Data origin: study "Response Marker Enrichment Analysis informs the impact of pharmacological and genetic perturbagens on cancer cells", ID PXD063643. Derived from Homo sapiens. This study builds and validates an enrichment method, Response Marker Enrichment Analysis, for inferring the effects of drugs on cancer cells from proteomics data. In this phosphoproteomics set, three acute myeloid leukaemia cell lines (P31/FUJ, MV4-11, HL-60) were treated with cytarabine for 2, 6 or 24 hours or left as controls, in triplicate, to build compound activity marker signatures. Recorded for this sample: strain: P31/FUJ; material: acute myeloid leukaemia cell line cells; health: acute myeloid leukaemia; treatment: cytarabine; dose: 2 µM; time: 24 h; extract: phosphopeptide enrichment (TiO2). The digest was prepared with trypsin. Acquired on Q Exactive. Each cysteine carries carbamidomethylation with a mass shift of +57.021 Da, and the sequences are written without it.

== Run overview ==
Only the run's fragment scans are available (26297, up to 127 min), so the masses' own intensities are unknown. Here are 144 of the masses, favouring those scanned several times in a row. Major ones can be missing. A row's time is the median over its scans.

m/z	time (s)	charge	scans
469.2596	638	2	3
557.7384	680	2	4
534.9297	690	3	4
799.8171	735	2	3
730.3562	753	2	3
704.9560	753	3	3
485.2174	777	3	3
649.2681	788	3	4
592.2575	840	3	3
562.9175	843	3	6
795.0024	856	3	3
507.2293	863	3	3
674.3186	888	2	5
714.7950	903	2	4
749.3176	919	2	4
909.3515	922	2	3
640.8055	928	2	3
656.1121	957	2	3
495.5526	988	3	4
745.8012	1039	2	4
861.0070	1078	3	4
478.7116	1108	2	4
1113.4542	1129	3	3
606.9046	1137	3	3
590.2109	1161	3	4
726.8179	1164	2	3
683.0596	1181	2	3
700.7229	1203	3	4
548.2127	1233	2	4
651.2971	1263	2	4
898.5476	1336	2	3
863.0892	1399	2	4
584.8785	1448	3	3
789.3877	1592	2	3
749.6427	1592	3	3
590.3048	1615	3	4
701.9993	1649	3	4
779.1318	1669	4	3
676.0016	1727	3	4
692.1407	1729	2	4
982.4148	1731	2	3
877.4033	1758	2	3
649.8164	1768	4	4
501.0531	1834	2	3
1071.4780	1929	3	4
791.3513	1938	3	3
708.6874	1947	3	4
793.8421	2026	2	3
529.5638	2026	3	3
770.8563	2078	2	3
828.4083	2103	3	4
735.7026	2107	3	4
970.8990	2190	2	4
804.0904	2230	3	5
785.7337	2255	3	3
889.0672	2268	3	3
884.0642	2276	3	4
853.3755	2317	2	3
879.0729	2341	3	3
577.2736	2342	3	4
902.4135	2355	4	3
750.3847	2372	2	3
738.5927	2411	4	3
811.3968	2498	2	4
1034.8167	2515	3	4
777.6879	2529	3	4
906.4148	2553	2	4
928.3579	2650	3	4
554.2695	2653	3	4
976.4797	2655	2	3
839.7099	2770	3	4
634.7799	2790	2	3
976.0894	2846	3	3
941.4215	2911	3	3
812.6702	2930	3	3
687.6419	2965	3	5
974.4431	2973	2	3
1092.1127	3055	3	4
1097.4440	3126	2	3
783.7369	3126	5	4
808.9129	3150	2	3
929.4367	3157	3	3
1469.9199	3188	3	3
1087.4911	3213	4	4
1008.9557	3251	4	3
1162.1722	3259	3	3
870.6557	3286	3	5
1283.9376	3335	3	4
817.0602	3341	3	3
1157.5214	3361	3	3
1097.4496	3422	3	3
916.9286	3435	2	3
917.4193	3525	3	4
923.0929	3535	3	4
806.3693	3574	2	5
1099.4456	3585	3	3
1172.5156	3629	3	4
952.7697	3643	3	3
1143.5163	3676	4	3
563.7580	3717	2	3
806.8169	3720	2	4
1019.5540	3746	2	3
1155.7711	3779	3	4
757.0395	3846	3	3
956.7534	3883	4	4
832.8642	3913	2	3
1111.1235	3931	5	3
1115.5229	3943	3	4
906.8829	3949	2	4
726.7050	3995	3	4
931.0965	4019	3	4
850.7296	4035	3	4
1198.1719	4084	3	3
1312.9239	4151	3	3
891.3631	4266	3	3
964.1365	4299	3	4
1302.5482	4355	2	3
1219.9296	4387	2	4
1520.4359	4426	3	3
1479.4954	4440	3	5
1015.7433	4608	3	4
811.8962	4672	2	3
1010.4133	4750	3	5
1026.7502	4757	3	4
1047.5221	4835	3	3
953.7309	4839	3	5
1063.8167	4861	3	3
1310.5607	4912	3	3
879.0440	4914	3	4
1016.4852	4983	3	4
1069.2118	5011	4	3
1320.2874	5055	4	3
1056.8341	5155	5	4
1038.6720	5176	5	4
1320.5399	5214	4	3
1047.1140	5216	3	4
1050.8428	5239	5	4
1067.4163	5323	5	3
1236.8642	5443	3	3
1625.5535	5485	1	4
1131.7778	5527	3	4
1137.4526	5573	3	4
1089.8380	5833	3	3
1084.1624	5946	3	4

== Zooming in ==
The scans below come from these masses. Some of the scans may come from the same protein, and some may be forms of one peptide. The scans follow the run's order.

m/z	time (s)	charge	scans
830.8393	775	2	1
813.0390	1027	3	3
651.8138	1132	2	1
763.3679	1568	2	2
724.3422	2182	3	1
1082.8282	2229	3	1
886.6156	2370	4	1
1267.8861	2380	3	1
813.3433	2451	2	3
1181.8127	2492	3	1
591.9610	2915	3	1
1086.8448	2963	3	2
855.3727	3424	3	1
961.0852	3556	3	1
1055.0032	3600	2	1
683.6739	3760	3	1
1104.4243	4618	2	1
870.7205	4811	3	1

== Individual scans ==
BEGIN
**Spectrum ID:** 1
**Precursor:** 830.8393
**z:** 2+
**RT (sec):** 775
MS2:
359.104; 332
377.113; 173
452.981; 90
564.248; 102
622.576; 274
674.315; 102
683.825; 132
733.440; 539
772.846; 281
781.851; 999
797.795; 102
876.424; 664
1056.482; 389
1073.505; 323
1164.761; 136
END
Best hit: DTCIQS[+79.9663]PSKECQK (prob. 90%)
From: Centromere protein C (CENPC, Q03188)
Fragment ions:
y4 564.248
y7 876.424
b3 377.113
y9-H3PO4 1073.505
b3-H2O 359.104
p-H3PO4++ 781.851

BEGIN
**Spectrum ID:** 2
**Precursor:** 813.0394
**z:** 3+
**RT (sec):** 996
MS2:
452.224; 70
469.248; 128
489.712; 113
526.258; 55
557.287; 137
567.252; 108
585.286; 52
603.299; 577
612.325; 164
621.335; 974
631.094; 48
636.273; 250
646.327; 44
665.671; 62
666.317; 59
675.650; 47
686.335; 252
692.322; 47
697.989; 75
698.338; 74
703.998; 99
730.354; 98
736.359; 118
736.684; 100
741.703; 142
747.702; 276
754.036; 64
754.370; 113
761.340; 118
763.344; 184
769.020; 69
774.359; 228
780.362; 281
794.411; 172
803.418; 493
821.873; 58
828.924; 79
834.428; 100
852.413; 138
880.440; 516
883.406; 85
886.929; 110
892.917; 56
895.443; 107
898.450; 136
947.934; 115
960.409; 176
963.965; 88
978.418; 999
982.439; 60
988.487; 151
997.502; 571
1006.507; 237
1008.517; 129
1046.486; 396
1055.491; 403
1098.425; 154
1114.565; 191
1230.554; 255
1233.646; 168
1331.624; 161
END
Best hit: TKPTQAAGPSS[+79.9663]PQKPPT[+79.9663]PEETK (prob. 60%); TKPT[+79.9663]QAAGPSSPQKPPT[+79.9663]PEETK (prob. 15%); TKPTQAAGPS[+79.9663]SPQKPPT[+79.9663]PEETK (prob. 10%); other (prob. 15%)
The peaks do not settle the modification site.
From: DNA repair protein XRCC1 (XRCC1, P18887)
Fragment ions (top candidate):
y5 603.299
y8 978.418
y8++ 489.712
y11++ 666.317
b14++ 730.354
y5-H2O 585.286
y6-H3PO4 686.335
y8-H3PO4 880.440
y8-H2O 960.409
y20-H3PO4++ 1055.491
b11-H3PO4 1008.517
b20-H3PO4++ 1046.486

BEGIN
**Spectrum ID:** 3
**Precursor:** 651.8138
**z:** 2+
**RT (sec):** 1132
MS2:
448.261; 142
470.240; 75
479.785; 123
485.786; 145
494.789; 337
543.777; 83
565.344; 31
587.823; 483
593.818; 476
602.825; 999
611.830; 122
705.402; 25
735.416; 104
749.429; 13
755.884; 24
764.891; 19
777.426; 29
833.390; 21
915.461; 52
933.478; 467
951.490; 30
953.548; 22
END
Best hit: SEPRPPISS[+79.9663]PR (prob. 80%); SEPRPPIS[+79.9663]SPR (prob. 10%)
The peaks do not settle the modification site.
From: Rab11 family-interacting protein 1 (RAB11FIP1, Q6WKZ4)
Fragment ions (top candidate):
y7 833.390
y9++ 543.777
b4 470.240
b7 777.426
y7-H3PO4 735.416
y9-H3PO4++ 494.789
b9-H3PO4 933.478
a7 749.429
p-H3PO4++ 602.825

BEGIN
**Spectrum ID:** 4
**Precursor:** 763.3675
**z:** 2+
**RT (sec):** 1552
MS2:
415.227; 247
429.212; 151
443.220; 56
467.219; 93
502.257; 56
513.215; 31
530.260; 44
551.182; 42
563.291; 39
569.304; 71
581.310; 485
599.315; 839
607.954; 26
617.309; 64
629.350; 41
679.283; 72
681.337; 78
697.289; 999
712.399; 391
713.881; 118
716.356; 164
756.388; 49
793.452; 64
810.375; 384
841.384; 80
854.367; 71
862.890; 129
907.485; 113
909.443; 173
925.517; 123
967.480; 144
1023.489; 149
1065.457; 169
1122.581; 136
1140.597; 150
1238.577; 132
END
Best hit: TSVSQNVIPSS[+79.9663]AQK (prob. 65%); TSVSQNVIPS[+79.9663]SAQK (prob. 30%)
The peaks do not settle the modification site.
From: Centromere protein C (CENPC, Q03188)
Fragment ions (top candidate):
y6 697.289
y7 810.375
y8 909.443
y9 1023.489
y11 1238.577
b7 716.356
y4-H3PO4 415.227
y5-H3PO4 502.257
y6-H3PO4 599.315
y6-H2O 679.283
y7-H3PO4 712.399
y9-H3PO4 925.517
y11-H3PO4 1140.597
int. VSQN 429.212
int. PSS[+79.9663]AQ 551.182

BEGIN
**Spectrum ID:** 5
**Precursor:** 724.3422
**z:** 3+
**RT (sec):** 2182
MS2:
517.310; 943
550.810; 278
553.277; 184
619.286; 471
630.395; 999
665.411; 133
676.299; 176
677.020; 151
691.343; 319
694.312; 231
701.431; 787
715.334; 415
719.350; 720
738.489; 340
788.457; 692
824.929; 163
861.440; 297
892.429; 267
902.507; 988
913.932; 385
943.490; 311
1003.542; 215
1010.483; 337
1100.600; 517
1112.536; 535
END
Best hit: TGSS[+79.9663]PNSVSSSPTNSAITQLR (prob. 30%); TGSSPNSVSSS[+79.9663]PTNSAITQLR (prob. 20%); TGSSPNS[+79.9663]VSSSPTNSAITQLR (prob. 10%); TGSSPNSVS[+79.9663]SSPTNSAITQLR (prob. 10%); other (prob. 30%)
The peaks do not settle the modification site.
From: Zinc finger E-box-binding homeobox 2 (ZEB2, O60315), if the peptide is right
Fragment ions (top candidate):
y4 517.310
y5 630.395
y6 701.431
y7 788.457
y8 902.507
y9 1003.542
y10 1100.600
y10++ 550.810

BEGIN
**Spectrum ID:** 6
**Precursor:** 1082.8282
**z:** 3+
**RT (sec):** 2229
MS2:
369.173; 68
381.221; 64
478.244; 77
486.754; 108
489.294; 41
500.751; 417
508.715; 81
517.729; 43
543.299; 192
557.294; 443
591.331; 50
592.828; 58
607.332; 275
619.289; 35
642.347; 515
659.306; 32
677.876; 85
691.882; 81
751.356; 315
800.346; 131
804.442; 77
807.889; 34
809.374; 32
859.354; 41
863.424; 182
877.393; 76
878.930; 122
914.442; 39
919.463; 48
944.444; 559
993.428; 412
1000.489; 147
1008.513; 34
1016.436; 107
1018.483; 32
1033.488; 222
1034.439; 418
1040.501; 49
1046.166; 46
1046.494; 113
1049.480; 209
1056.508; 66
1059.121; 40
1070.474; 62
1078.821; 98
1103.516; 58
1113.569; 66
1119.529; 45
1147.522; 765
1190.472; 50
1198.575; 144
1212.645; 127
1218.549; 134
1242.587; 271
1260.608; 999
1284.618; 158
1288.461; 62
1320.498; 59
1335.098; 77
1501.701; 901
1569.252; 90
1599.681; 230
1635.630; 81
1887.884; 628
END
Best hit: NKDSGSDTASAIIPSTTPSVDS[+79.9663]DDESVVKDK isolated at M+1 (prob. 85%); other (prob. 15%)
From: Rab11 family-interacting protein 1 (RAB11FIP1, Q6WKZ4)
Fragment ions:
y4 489.294
y7 804.442
y8 919.463
y14 1599.681
y14++ 800.346
y18++ 993.428
b11 1034.439
b11++ 517.729
b12 1147.522
b13 1260.608
y10-H3PO4 1103.516
y11-H3PO4 1218.549
y12-H3PO4++ 659.306
y14-H3PO4 1501.701
y14-H3PO4++ 751.356
y18-H3PO4 1887.884
y18-H3PO4++ 944.444
b9-NH3 859.354
b11-H2O 1016.436
b11-H2O++ 508.715
b13-H2O 1242.587
b18-H2O++ 863.424
a12 1119.529

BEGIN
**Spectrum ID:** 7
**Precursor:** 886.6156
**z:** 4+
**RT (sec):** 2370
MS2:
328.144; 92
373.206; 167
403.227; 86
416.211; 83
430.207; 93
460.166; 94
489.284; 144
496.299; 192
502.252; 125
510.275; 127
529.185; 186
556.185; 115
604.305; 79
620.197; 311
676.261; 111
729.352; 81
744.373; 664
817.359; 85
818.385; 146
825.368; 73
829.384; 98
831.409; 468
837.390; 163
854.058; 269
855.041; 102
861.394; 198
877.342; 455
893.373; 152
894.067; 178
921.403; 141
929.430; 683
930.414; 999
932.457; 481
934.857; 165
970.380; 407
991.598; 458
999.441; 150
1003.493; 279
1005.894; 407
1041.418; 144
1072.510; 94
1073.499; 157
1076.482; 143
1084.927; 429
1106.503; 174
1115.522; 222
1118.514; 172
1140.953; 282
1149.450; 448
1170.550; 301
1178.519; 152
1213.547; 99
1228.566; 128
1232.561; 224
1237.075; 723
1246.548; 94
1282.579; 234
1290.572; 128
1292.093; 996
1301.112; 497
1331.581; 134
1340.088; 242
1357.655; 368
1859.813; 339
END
Best hit: [+42.0106]-SSENCFVAENSS[+79.9663]LHPESGQENDATSPHFSTR (prob. 45%); [+42.0106]-SSENCFVAENS[+79.9663]SLHPESGQENDATSPHFSTR (prob. 40%); other (prob. 15%)
The peaks do not settle the modification site.
From: Early activation antigen CD69 (CD69, Q07108)
Fragment ions (top candidate):
y6 744.373
y7 831.409
y7++ 416.211
y8 932.457
y9 1003.493
y9++ 502.252
y10 1118.514
y11 1232.561
y15++ 817.359
y17 1859.813
y17++ 930.414
y24+++ 893.373
b4 460.166
b5 620.197
y17-H2O++ 921.403
y24-H3PO4++ 1290.572

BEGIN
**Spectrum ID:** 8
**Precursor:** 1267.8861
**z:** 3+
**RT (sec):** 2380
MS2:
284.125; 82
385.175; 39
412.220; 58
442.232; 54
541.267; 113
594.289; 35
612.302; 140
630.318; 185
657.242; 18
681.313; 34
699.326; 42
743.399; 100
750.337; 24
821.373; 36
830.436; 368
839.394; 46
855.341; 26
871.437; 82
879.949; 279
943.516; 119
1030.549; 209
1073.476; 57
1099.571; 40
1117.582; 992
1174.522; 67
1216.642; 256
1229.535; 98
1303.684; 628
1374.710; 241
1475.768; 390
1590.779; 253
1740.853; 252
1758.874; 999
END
Best hit: SPVQEASSATDTDTNS[+79.9663]QEDPADTASVSSLSLSTGHTK (prob. 50%); SPVQEASSATDTDT[+79.9663]NSQEDPADTASVSSLSLSTGHTK (prob. 30%); SPVQEASSATDT[+79.9663]DTNSQEDPADTASVSSLSLSTGHTK (prob. 10%)
The peaks do not settle the modification site.
From: Protein FAM91A1 (FAM91A1, Q658Y4)
Fragment ions (top candidate):
y4 442.232
y6 630.318
y7 743.399
y8 830.436
y9 943.516
y10 1030.549
y11 1117.582
y12 1216.642
y13 1303.684
y14 1374.710
y15 1475.768
y16 1590.779
y18 1758.874
y18++ 879.949
b4 412.220
b5 541.267
b6 612.302
b7 699.326
b11 1073.476
b12 1174.522
y11-H2O 1099.571
y18-H2O 1740.853
y18-NH3++ 871.437
b6-H2O 594.289
b7-H2O 681.313
b9-H2O 839.394
int. DPA 284.125

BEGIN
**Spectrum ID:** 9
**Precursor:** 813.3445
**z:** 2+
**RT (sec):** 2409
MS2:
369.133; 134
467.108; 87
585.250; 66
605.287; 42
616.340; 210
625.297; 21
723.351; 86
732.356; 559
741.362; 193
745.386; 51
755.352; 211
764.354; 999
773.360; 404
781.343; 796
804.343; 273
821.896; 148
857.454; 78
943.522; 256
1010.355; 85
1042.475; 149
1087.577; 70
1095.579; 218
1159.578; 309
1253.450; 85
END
Best hit: no reliable match

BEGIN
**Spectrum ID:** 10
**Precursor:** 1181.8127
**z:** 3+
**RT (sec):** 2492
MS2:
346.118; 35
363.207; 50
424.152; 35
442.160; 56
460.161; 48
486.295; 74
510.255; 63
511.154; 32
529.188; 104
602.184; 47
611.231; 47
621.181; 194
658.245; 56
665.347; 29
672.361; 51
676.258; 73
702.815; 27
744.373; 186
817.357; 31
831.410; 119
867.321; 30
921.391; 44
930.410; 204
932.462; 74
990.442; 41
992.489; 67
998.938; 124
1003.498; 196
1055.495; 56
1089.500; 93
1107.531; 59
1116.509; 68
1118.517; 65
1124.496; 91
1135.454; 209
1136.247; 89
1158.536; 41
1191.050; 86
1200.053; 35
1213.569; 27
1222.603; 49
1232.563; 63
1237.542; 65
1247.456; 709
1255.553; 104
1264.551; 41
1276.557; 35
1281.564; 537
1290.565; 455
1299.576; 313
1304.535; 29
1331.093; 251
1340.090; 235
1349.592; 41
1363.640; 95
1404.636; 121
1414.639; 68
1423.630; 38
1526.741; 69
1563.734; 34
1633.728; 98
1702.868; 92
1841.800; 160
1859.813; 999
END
Best hit: [+42.0106]-SSENCFVAENS[+79.9663]SLHPESGQENDATSPHFSTR (prob. 40%); [+42.0106]-SSENCFVAENSS[+79.9663]LHPESGQENDATSPHFSTR (prob. 35%); [+42.0106]-S[+79.9663]SENCFVAENSSLHPESGQENDATSPHFSTR (prob. 15%); other (prob. 10%)
The peaks do not settle the modification site.
From: Early activation antigen CD69 (CD69, Q07108)
Fragment ions (top candidate):
y6 744.373
y7 831.410
y8 932.462
y9 1003.498
y10 1118.517
y11 1232.563
y15 1633.728
y15++ 817.357
y17 1859.813
y17++ 930.410
y18++ 998.938
y19++ 1055.495
b3 346.118
b4 460.161
y17-H2O 1841.800
y17-H2O++ 921.391
y18-NH3++ 990.442
y24-H3PO4++ 1290.565
y25-H3PO4++ 1340.090
b4-H2O 442.160
b5-H2O 602.184

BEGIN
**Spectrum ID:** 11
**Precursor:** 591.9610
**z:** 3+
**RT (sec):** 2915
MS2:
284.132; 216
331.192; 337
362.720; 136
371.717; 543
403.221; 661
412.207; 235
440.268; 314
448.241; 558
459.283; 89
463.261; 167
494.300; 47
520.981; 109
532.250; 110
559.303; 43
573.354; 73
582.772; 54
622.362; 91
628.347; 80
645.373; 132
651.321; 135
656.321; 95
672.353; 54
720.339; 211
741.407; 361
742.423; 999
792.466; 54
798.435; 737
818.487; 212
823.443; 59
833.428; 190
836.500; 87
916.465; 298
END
Best hit: RTS[+79.9663]IIS[+79.9663]LTPWKPSK (prob. 50%); RT[+79.9663]SIIS[+79.9663]LTPWKPSK (prob. 30%); RTS[+79.9663]IISLT[+79.9663]PWKPSK (prob. 10%); RT[+79.9663]SIISLT[+79.9663]PWKPSK (prob. 5%)
The peaks do not settle the modification site.
From: Protein EVI2B (EVI2B, P34910)
Fragment ions (top candidate):
y3 331.192
y5 645.373
y6 742.423
y6++ 371.717
b5 651.321
y5-NH3 628.347
b4-H3PO4 440.268
b6-H3PO4 720.339
b7-H3PO4 833.428
p-H3PO4+++ 559.303

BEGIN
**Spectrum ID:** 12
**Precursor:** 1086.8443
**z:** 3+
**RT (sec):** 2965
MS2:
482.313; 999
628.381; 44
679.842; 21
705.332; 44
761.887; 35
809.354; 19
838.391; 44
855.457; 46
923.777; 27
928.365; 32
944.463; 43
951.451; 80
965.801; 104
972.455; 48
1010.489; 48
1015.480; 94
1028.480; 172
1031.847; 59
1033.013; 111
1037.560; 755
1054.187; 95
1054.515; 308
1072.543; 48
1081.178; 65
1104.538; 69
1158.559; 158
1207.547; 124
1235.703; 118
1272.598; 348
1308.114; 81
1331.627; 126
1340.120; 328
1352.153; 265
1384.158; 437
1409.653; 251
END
Best hit: S[+79.9663]PVKPM[+15.9949]DSITSPSIAELHNSVTNCDPPLR (prob. 85%); other (prob. 15%)
From: Zinc finger E-box-binding homeobox 2 (ZEB2, O60315)
Fragment ions:
y4 482.313
y8 972.455
y10 1158.559
y11 1272.598
y12 1409.653
y12++ 705.332
y13++ 761.887
y18++ 1010.489
y20++ 1104.538
y25++ 1384.158
y26+++ 965.801
y25-CH4SO++ 1352.153
b10-H3PO4 1054.515
b25-H3PO4++ 1340.120
p-H3PO4+++ 1054.187
p-NH3+++ 1081.178

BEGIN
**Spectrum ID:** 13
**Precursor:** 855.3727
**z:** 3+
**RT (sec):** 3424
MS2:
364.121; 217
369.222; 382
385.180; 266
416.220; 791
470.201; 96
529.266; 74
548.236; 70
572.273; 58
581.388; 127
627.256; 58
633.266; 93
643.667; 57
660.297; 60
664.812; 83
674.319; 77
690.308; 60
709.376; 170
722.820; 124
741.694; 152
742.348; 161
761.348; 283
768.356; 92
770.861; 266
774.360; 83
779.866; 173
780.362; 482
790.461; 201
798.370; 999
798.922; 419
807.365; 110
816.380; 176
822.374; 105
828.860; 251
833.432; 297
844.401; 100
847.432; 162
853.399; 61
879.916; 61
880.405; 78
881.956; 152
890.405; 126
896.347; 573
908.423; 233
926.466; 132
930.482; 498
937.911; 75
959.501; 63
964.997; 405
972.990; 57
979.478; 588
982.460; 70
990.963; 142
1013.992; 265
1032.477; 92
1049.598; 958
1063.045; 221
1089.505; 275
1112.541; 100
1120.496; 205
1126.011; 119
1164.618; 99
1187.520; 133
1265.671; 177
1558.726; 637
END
Best hit: TPADTGFAFPDWAYKPESS[+79.9663]PGSR (prob. 65%); TPADTGFAFPDWAYKPES[+79.9663]SPGSR (prob. 25%)
The peaks do not settle the modification site.
From: ETS domain-containing transcription factor ERF (ERF, P50548)
Fragment ions (top candidate):
y4 416.220
y8 896.347
y10 1187.520
y12++ 722.820
y14++ 828.860
y16++ 937.911
b7 690.308
b8 761.348
b9 908.423
b11 1120.496
y6-H3PO4 572.273
y8-H3PO4 798.370
y9-H3PO4 926.466
y14-H3PO4 1558.726
y14-H3PO4++ 779.866
y15-H3PO4++ 853.399
y18-H3PO4++ 990.963
b9-H2O 890.405
b18-H2O++ 982.460
int. PDWA 470.201
int. PDWAY 633.266

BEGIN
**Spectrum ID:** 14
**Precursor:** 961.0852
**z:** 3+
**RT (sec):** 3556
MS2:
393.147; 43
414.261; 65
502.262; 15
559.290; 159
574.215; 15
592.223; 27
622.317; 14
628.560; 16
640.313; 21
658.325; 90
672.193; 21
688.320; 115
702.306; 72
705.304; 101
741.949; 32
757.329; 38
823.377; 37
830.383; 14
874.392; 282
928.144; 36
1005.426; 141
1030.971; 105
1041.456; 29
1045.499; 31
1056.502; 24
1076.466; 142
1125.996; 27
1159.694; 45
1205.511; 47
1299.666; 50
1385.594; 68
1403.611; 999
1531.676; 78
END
Best hit: EES[+79.9663]TYLPLTSM[+15.9949]QPTEAMGEEPSRAE isolated at M+2 (prob. 60%); EEST[+79.9663]YLPLTSM[+15.9949]QPTEAMGEEPSRAE isolated at M+2 (prob. 20%); other (prob. 20%)
The peaks do not settle the modification site.
From: Intercellular adhesion molecule 3 (ICAM3, P32942)
Fragment ions (top candidate):
y5 559.290
y6 688.320
y8 874.392
y9 1005.426
y10 1076.466
y11 1205.511
y13 1403.611
y13++ 702.306
y14 1531.676
y13-H2O 1385.594
y14-H2O++ 757.329
b5-H3PO4 592.223
b5-H2O 672.193
b6-H3PO4 705.304

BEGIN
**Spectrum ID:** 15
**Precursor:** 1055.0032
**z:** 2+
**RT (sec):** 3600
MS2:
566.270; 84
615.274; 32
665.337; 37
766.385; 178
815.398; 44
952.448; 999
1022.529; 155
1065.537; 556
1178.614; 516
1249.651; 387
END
Best hit: TVLDTS[+79.9663]YALIGETVNNYR (prob. 35%); TVLDT[+79.9663]SYALIGETVNNYR (prob. 35%); T[+79.9663]VLDTSYALIGETVNNYR (prob. 15%); TVLDTSY[+79.9663]ALIGETVNNYR (prob. 5%)
The peaks do not settle the modification site.
From: Centromere protein C (CENPC, Q03188)
Fragment ions (top candidate):
y4 566.270
y5 665.337
y6 766.385
y8 952.448
y9 1065.537
y10 1178.614
y11 1249.651

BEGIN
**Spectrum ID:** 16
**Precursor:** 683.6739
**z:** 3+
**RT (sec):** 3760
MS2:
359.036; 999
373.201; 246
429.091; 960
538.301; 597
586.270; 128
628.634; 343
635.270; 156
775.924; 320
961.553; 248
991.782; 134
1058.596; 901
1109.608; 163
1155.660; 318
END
Best hit: ATDIPASAS[+79.9663]PPPVAGVPFFK (prob. 75%); ATDIPAS[+79.9663]ASPPPVAGVPFFK (prob. 10%)
The peaks do not settle the modification site.
From: Zinc finger protein 687 (ZNF687, Q8N1G0)
Fragment ions (top candidate):
y4 538.301
y9 961.553
y10 1058.596
y11 1155.660
y16-H3PO4++ 775.924

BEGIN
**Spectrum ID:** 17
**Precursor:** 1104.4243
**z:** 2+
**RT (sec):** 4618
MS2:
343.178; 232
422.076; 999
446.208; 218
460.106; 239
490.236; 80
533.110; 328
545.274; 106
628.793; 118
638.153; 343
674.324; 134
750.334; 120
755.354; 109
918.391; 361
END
Best hit: VGWFPANYVEEDYSEY[+79.9663]C (prob. 90%)
From: Proto-oncogene vav (VAV1, P15498)
Fragment ions:
y2 422.076
y4 638.153
b3 343.178
b4 490.236
y3-H2O 533.110
b7-NH3 755.354
int. PANYV 545.274

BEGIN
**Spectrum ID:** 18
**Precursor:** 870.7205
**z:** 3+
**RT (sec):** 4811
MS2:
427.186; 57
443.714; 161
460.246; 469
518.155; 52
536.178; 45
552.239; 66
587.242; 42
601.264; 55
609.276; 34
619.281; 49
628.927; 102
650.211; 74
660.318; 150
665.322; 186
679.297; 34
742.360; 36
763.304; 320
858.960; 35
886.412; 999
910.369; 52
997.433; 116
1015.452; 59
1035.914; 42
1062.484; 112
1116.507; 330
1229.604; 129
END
Best hit: [-17.0265]-QGS[+79.9663]SLNLFEDVQITEPEAEPESK (prob. 45%); [-17.0265]-QGSS[+79.9663]LNLFEDVQITEPEAEPESK (prob. 45%)
The peaks do not settle the modification site.
From: Rab11 family-interacting protein 1 (RAB11FIP1, Q6WKZ4)
Fragment ions (top candidate):
y4 460.246
y6 660.318
y8 886.412
y8++ 443.714
y9 1015.452
y10 1116.507
y11 1229.604
b5 536.178
b6 650.211
b7 763.304
b8 910.369
y9-H2O 997.433
b5-H2O 518.155
b6-H3PO4 552.239
b7-H3PO4 665.322
int. EPEA 427.186

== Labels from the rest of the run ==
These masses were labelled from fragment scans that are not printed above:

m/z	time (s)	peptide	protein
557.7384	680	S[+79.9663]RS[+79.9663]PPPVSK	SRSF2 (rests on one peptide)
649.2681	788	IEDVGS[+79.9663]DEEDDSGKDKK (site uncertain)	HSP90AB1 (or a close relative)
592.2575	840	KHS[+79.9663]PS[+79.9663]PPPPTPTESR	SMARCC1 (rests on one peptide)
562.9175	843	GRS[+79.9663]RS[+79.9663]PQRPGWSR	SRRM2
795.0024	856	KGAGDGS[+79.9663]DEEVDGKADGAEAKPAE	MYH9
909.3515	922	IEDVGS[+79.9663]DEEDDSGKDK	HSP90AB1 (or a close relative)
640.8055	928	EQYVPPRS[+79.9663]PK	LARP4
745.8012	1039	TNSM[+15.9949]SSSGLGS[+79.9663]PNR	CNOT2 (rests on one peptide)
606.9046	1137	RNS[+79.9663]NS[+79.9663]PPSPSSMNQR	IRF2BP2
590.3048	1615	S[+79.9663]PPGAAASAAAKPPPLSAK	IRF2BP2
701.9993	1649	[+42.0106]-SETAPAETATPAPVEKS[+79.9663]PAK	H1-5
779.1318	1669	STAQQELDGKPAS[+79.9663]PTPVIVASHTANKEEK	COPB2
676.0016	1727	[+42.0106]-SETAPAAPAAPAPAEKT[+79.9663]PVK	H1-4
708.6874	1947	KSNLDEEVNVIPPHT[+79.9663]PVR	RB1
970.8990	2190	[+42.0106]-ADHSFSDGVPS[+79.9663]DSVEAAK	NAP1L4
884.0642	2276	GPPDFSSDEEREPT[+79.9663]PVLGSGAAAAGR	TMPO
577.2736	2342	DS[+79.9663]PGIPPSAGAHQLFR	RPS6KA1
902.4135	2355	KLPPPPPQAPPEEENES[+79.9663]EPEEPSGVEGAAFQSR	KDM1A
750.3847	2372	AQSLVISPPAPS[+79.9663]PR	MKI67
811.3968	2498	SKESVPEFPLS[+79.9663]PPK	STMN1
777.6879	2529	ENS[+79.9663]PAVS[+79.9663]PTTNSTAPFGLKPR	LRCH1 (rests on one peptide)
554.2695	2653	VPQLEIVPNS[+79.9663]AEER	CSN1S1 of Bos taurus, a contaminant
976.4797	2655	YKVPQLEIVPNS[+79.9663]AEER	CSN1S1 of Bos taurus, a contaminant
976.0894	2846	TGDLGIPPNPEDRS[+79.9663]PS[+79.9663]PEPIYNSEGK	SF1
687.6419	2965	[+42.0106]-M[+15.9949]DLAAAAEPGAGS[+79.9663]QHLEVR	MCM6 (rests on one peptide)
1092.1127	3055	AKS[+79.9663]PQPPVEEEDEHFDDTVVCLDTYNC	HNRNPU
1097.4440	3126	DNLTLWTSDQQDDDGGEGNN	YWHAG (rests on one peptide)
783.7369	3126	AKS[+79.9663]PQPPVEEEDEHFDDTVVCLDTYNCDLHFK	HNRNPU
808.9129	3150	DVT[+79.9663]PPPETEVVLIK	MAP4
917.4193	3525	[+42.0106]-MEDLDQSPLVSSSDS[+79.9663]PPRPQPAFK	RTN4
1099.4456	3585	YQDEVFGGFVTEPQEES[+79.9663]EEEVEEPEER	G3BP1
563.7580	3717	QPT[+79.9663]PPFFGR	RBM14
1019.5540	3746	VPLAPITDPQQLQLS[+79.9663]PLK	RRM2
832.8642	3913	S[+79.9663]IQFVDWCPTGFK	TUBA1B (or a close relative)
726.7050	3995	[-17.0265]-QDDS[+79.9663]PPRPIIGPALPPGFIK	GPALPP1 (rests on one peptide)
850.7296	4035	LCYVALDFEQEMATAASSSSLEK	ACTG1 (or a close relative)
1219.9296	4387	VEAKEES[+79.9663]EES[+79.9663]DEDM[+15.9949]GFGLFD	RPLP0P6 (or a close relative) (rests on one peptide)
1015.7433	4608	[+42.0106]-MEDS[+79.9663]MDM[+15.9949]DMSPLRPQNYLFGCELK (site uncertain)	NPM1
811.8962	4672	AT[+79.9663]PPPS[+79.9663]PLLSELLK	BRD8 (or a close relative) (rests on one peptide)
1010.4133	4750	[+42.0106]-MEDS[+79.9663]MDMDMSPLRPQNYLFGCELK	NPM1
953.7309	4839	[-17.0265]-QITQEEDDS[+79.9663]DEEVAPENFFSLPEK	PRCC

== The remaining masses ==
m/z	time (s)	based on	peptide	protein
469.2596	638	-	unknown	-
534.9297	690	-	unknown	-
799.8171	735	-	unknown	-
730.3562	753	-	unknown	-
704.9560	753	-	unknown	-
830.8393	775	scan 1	DTCIQS[+79.9663]PSKECQK	CENPC
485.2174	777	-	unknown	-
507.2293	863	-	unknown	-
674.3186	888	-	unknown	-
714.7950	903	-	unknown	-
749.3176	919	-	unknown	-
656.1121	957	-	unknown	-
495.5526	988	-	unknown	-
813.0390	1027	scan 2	TKPTQAAGPSS[+79.9663]PQKPPT[+79.9663]PEETK (site uncertain)	XRCC1
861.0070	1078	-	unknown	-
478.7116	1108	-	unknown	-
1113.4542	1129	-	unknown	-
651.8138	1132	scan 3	SEPRPPISS[+79.9663]PR (site uncertain)	RAB11FIP1
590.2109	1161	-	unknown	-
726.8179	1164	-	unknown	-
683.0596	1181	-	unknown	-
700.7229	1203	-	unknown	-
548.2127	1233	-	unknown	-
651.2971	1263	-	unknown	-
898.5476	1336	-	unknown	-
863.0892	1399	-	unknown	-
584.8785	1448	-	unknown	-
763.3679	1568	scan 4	TSVSQNVIPSS[+79.9663]AQK (site uncertain)	CENPC
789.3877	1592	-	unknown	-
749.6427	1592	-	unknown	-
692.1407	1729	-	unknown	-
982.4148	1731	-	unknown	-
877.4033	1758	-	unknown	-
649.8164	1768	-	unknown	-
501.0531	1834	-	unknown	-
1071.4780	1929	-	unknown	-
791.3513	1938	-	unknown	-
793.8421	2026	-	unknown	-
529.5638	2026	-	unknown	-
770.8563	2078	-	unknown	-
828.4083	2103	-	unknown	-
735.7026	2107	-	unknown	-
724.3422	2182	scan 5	TGSS[+79.9663]PNSVSSSPTNSAITQLR (only a guess)	ZEB2, if the peptide is right
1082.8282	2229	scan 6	NKDSGSDTASAIIPSTTPSVDS[+79.9663]DDESVVKDK isolated at M+1	RAB11FIP1
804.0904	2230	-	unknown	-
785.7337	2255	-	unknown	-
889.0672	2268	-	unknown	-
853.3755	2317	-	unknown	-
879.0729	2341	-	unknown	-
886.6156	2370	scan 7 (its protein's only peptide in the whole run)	[+42.0106]-SSENCFVAENSS[+79.9663]LHPESGQENDATSPHFSTR (site uncertain)	CD69 (rests on one peptide)
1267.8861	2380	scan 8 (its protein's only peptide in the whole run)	SPVQEASSATDTDTNS[+79.9663]QEDPADTASVSSLSLSTGHTK (site uncertain)	FAM91A1 (rests on one peptide)
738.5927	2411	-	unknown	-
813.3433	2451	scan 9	unknown	-
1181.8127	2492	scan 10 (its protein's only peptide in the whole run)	[+42.0106]-SSENCFVAENS[+79.9663]SLHPESGQENDATSPHFSTR (site uncertain)	CD69 (rests on one peptide)
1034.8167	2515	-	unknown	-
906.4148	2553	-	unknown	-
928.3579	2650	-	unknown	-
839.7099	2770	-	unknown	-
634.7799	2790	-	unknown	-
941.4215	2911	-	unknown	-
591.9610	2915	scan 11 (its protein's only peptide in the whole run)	RTS[+79.9663]IIS[+79.9663]LTPWKPSK (site uncertain)	EVI2B (rests on one peptide)
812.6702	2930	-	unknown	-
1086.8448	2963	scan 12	S[+79.9663]PVKPM[+15.9949]DSITSPSIAELHNSVTNCDPPLR	ZEB2
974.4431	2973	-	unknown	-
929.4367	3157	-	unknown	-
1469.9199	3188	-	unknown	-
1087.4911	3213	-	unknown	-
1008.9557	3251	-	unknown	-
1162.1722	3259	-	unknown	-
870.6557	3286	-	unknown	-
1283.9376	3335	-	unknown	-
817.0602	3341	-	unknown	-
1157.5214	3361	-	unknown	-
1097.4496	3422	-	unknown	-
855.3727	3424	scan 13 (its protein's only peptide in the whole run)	TPADTGFAFPDWAYKPESS[+79.9663]PGSR (site uncertain)	ERF (rests on one peptide)
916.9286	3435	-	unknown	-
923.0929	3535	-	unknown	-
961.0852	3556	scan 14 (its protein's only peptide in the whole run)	EES[+79.9663]TYLPLTSM[+15.9949]QPTEAMGEEPSRAE isolated at M+2 (site uncertain)	ICAM3 (rests on one peptide)
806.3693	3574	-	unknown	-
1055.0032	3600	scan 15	TVLDTS[+79.9663]YALIGETVNNYR (site uncertain)	CENPC
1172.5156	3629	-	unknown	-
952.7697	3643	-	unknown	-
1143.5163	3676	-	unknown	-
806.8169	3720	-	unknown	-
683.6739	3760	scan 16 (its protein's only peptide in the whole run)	ATDIPASAS[+79.9663]PPPVAGVPFFK (site uncertain)	ZNF687 (rests on one peptide)
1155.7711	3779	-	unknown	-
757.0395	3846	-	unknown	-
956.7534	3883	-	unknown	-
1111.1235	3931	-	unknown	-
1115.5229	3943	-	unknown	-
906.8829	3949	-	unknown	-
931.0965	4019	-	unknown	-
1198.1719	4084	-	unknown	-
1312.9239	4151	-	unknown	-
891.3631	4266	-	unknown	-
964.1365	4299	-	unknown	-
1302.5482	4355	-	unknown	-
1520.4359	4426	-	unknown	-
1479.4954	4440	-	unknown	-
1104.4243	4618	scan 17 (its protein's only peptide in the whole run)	VGWFPANYVEEDYSEY[+79.9663]C	VAV1 (rests on one peptide)
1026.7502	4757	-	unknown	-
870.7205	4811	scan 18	[-17.0265]-QGS[+79.9663]SLNLFEDVQITEPEAEPESK (site uncertain)	RAB11FIP1
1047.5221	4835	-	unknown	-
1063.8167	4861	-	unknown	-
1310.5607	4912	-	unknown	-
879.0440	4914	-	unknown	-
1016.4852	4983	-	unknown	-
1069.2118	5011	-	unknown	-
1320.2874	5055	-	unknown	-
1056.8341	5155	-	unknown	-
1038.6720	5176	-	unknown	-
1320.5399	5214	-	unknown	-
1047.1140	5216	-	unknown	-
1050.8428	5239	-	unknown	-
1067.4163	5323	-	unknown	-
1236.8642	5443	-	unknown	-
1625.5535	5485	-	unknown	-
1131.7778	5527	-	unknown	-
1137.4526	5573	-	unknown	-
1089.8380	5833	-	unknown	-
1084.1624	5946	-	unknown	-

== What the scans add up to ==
- Scans 1, 4 and 15: 3 peptides of Centromere protein C (CENPC, Q03188). These scans cover residues 68-80, 167-180 and 379-396 of its 943 residues.
- Scans 3, 6 and 18: 3 peptides of Rab11 family-interacting protein 1 (RAB11FIP1, Q6WKZ4). These scans cover residues 181-211 and 498-531 of its 1283 residues.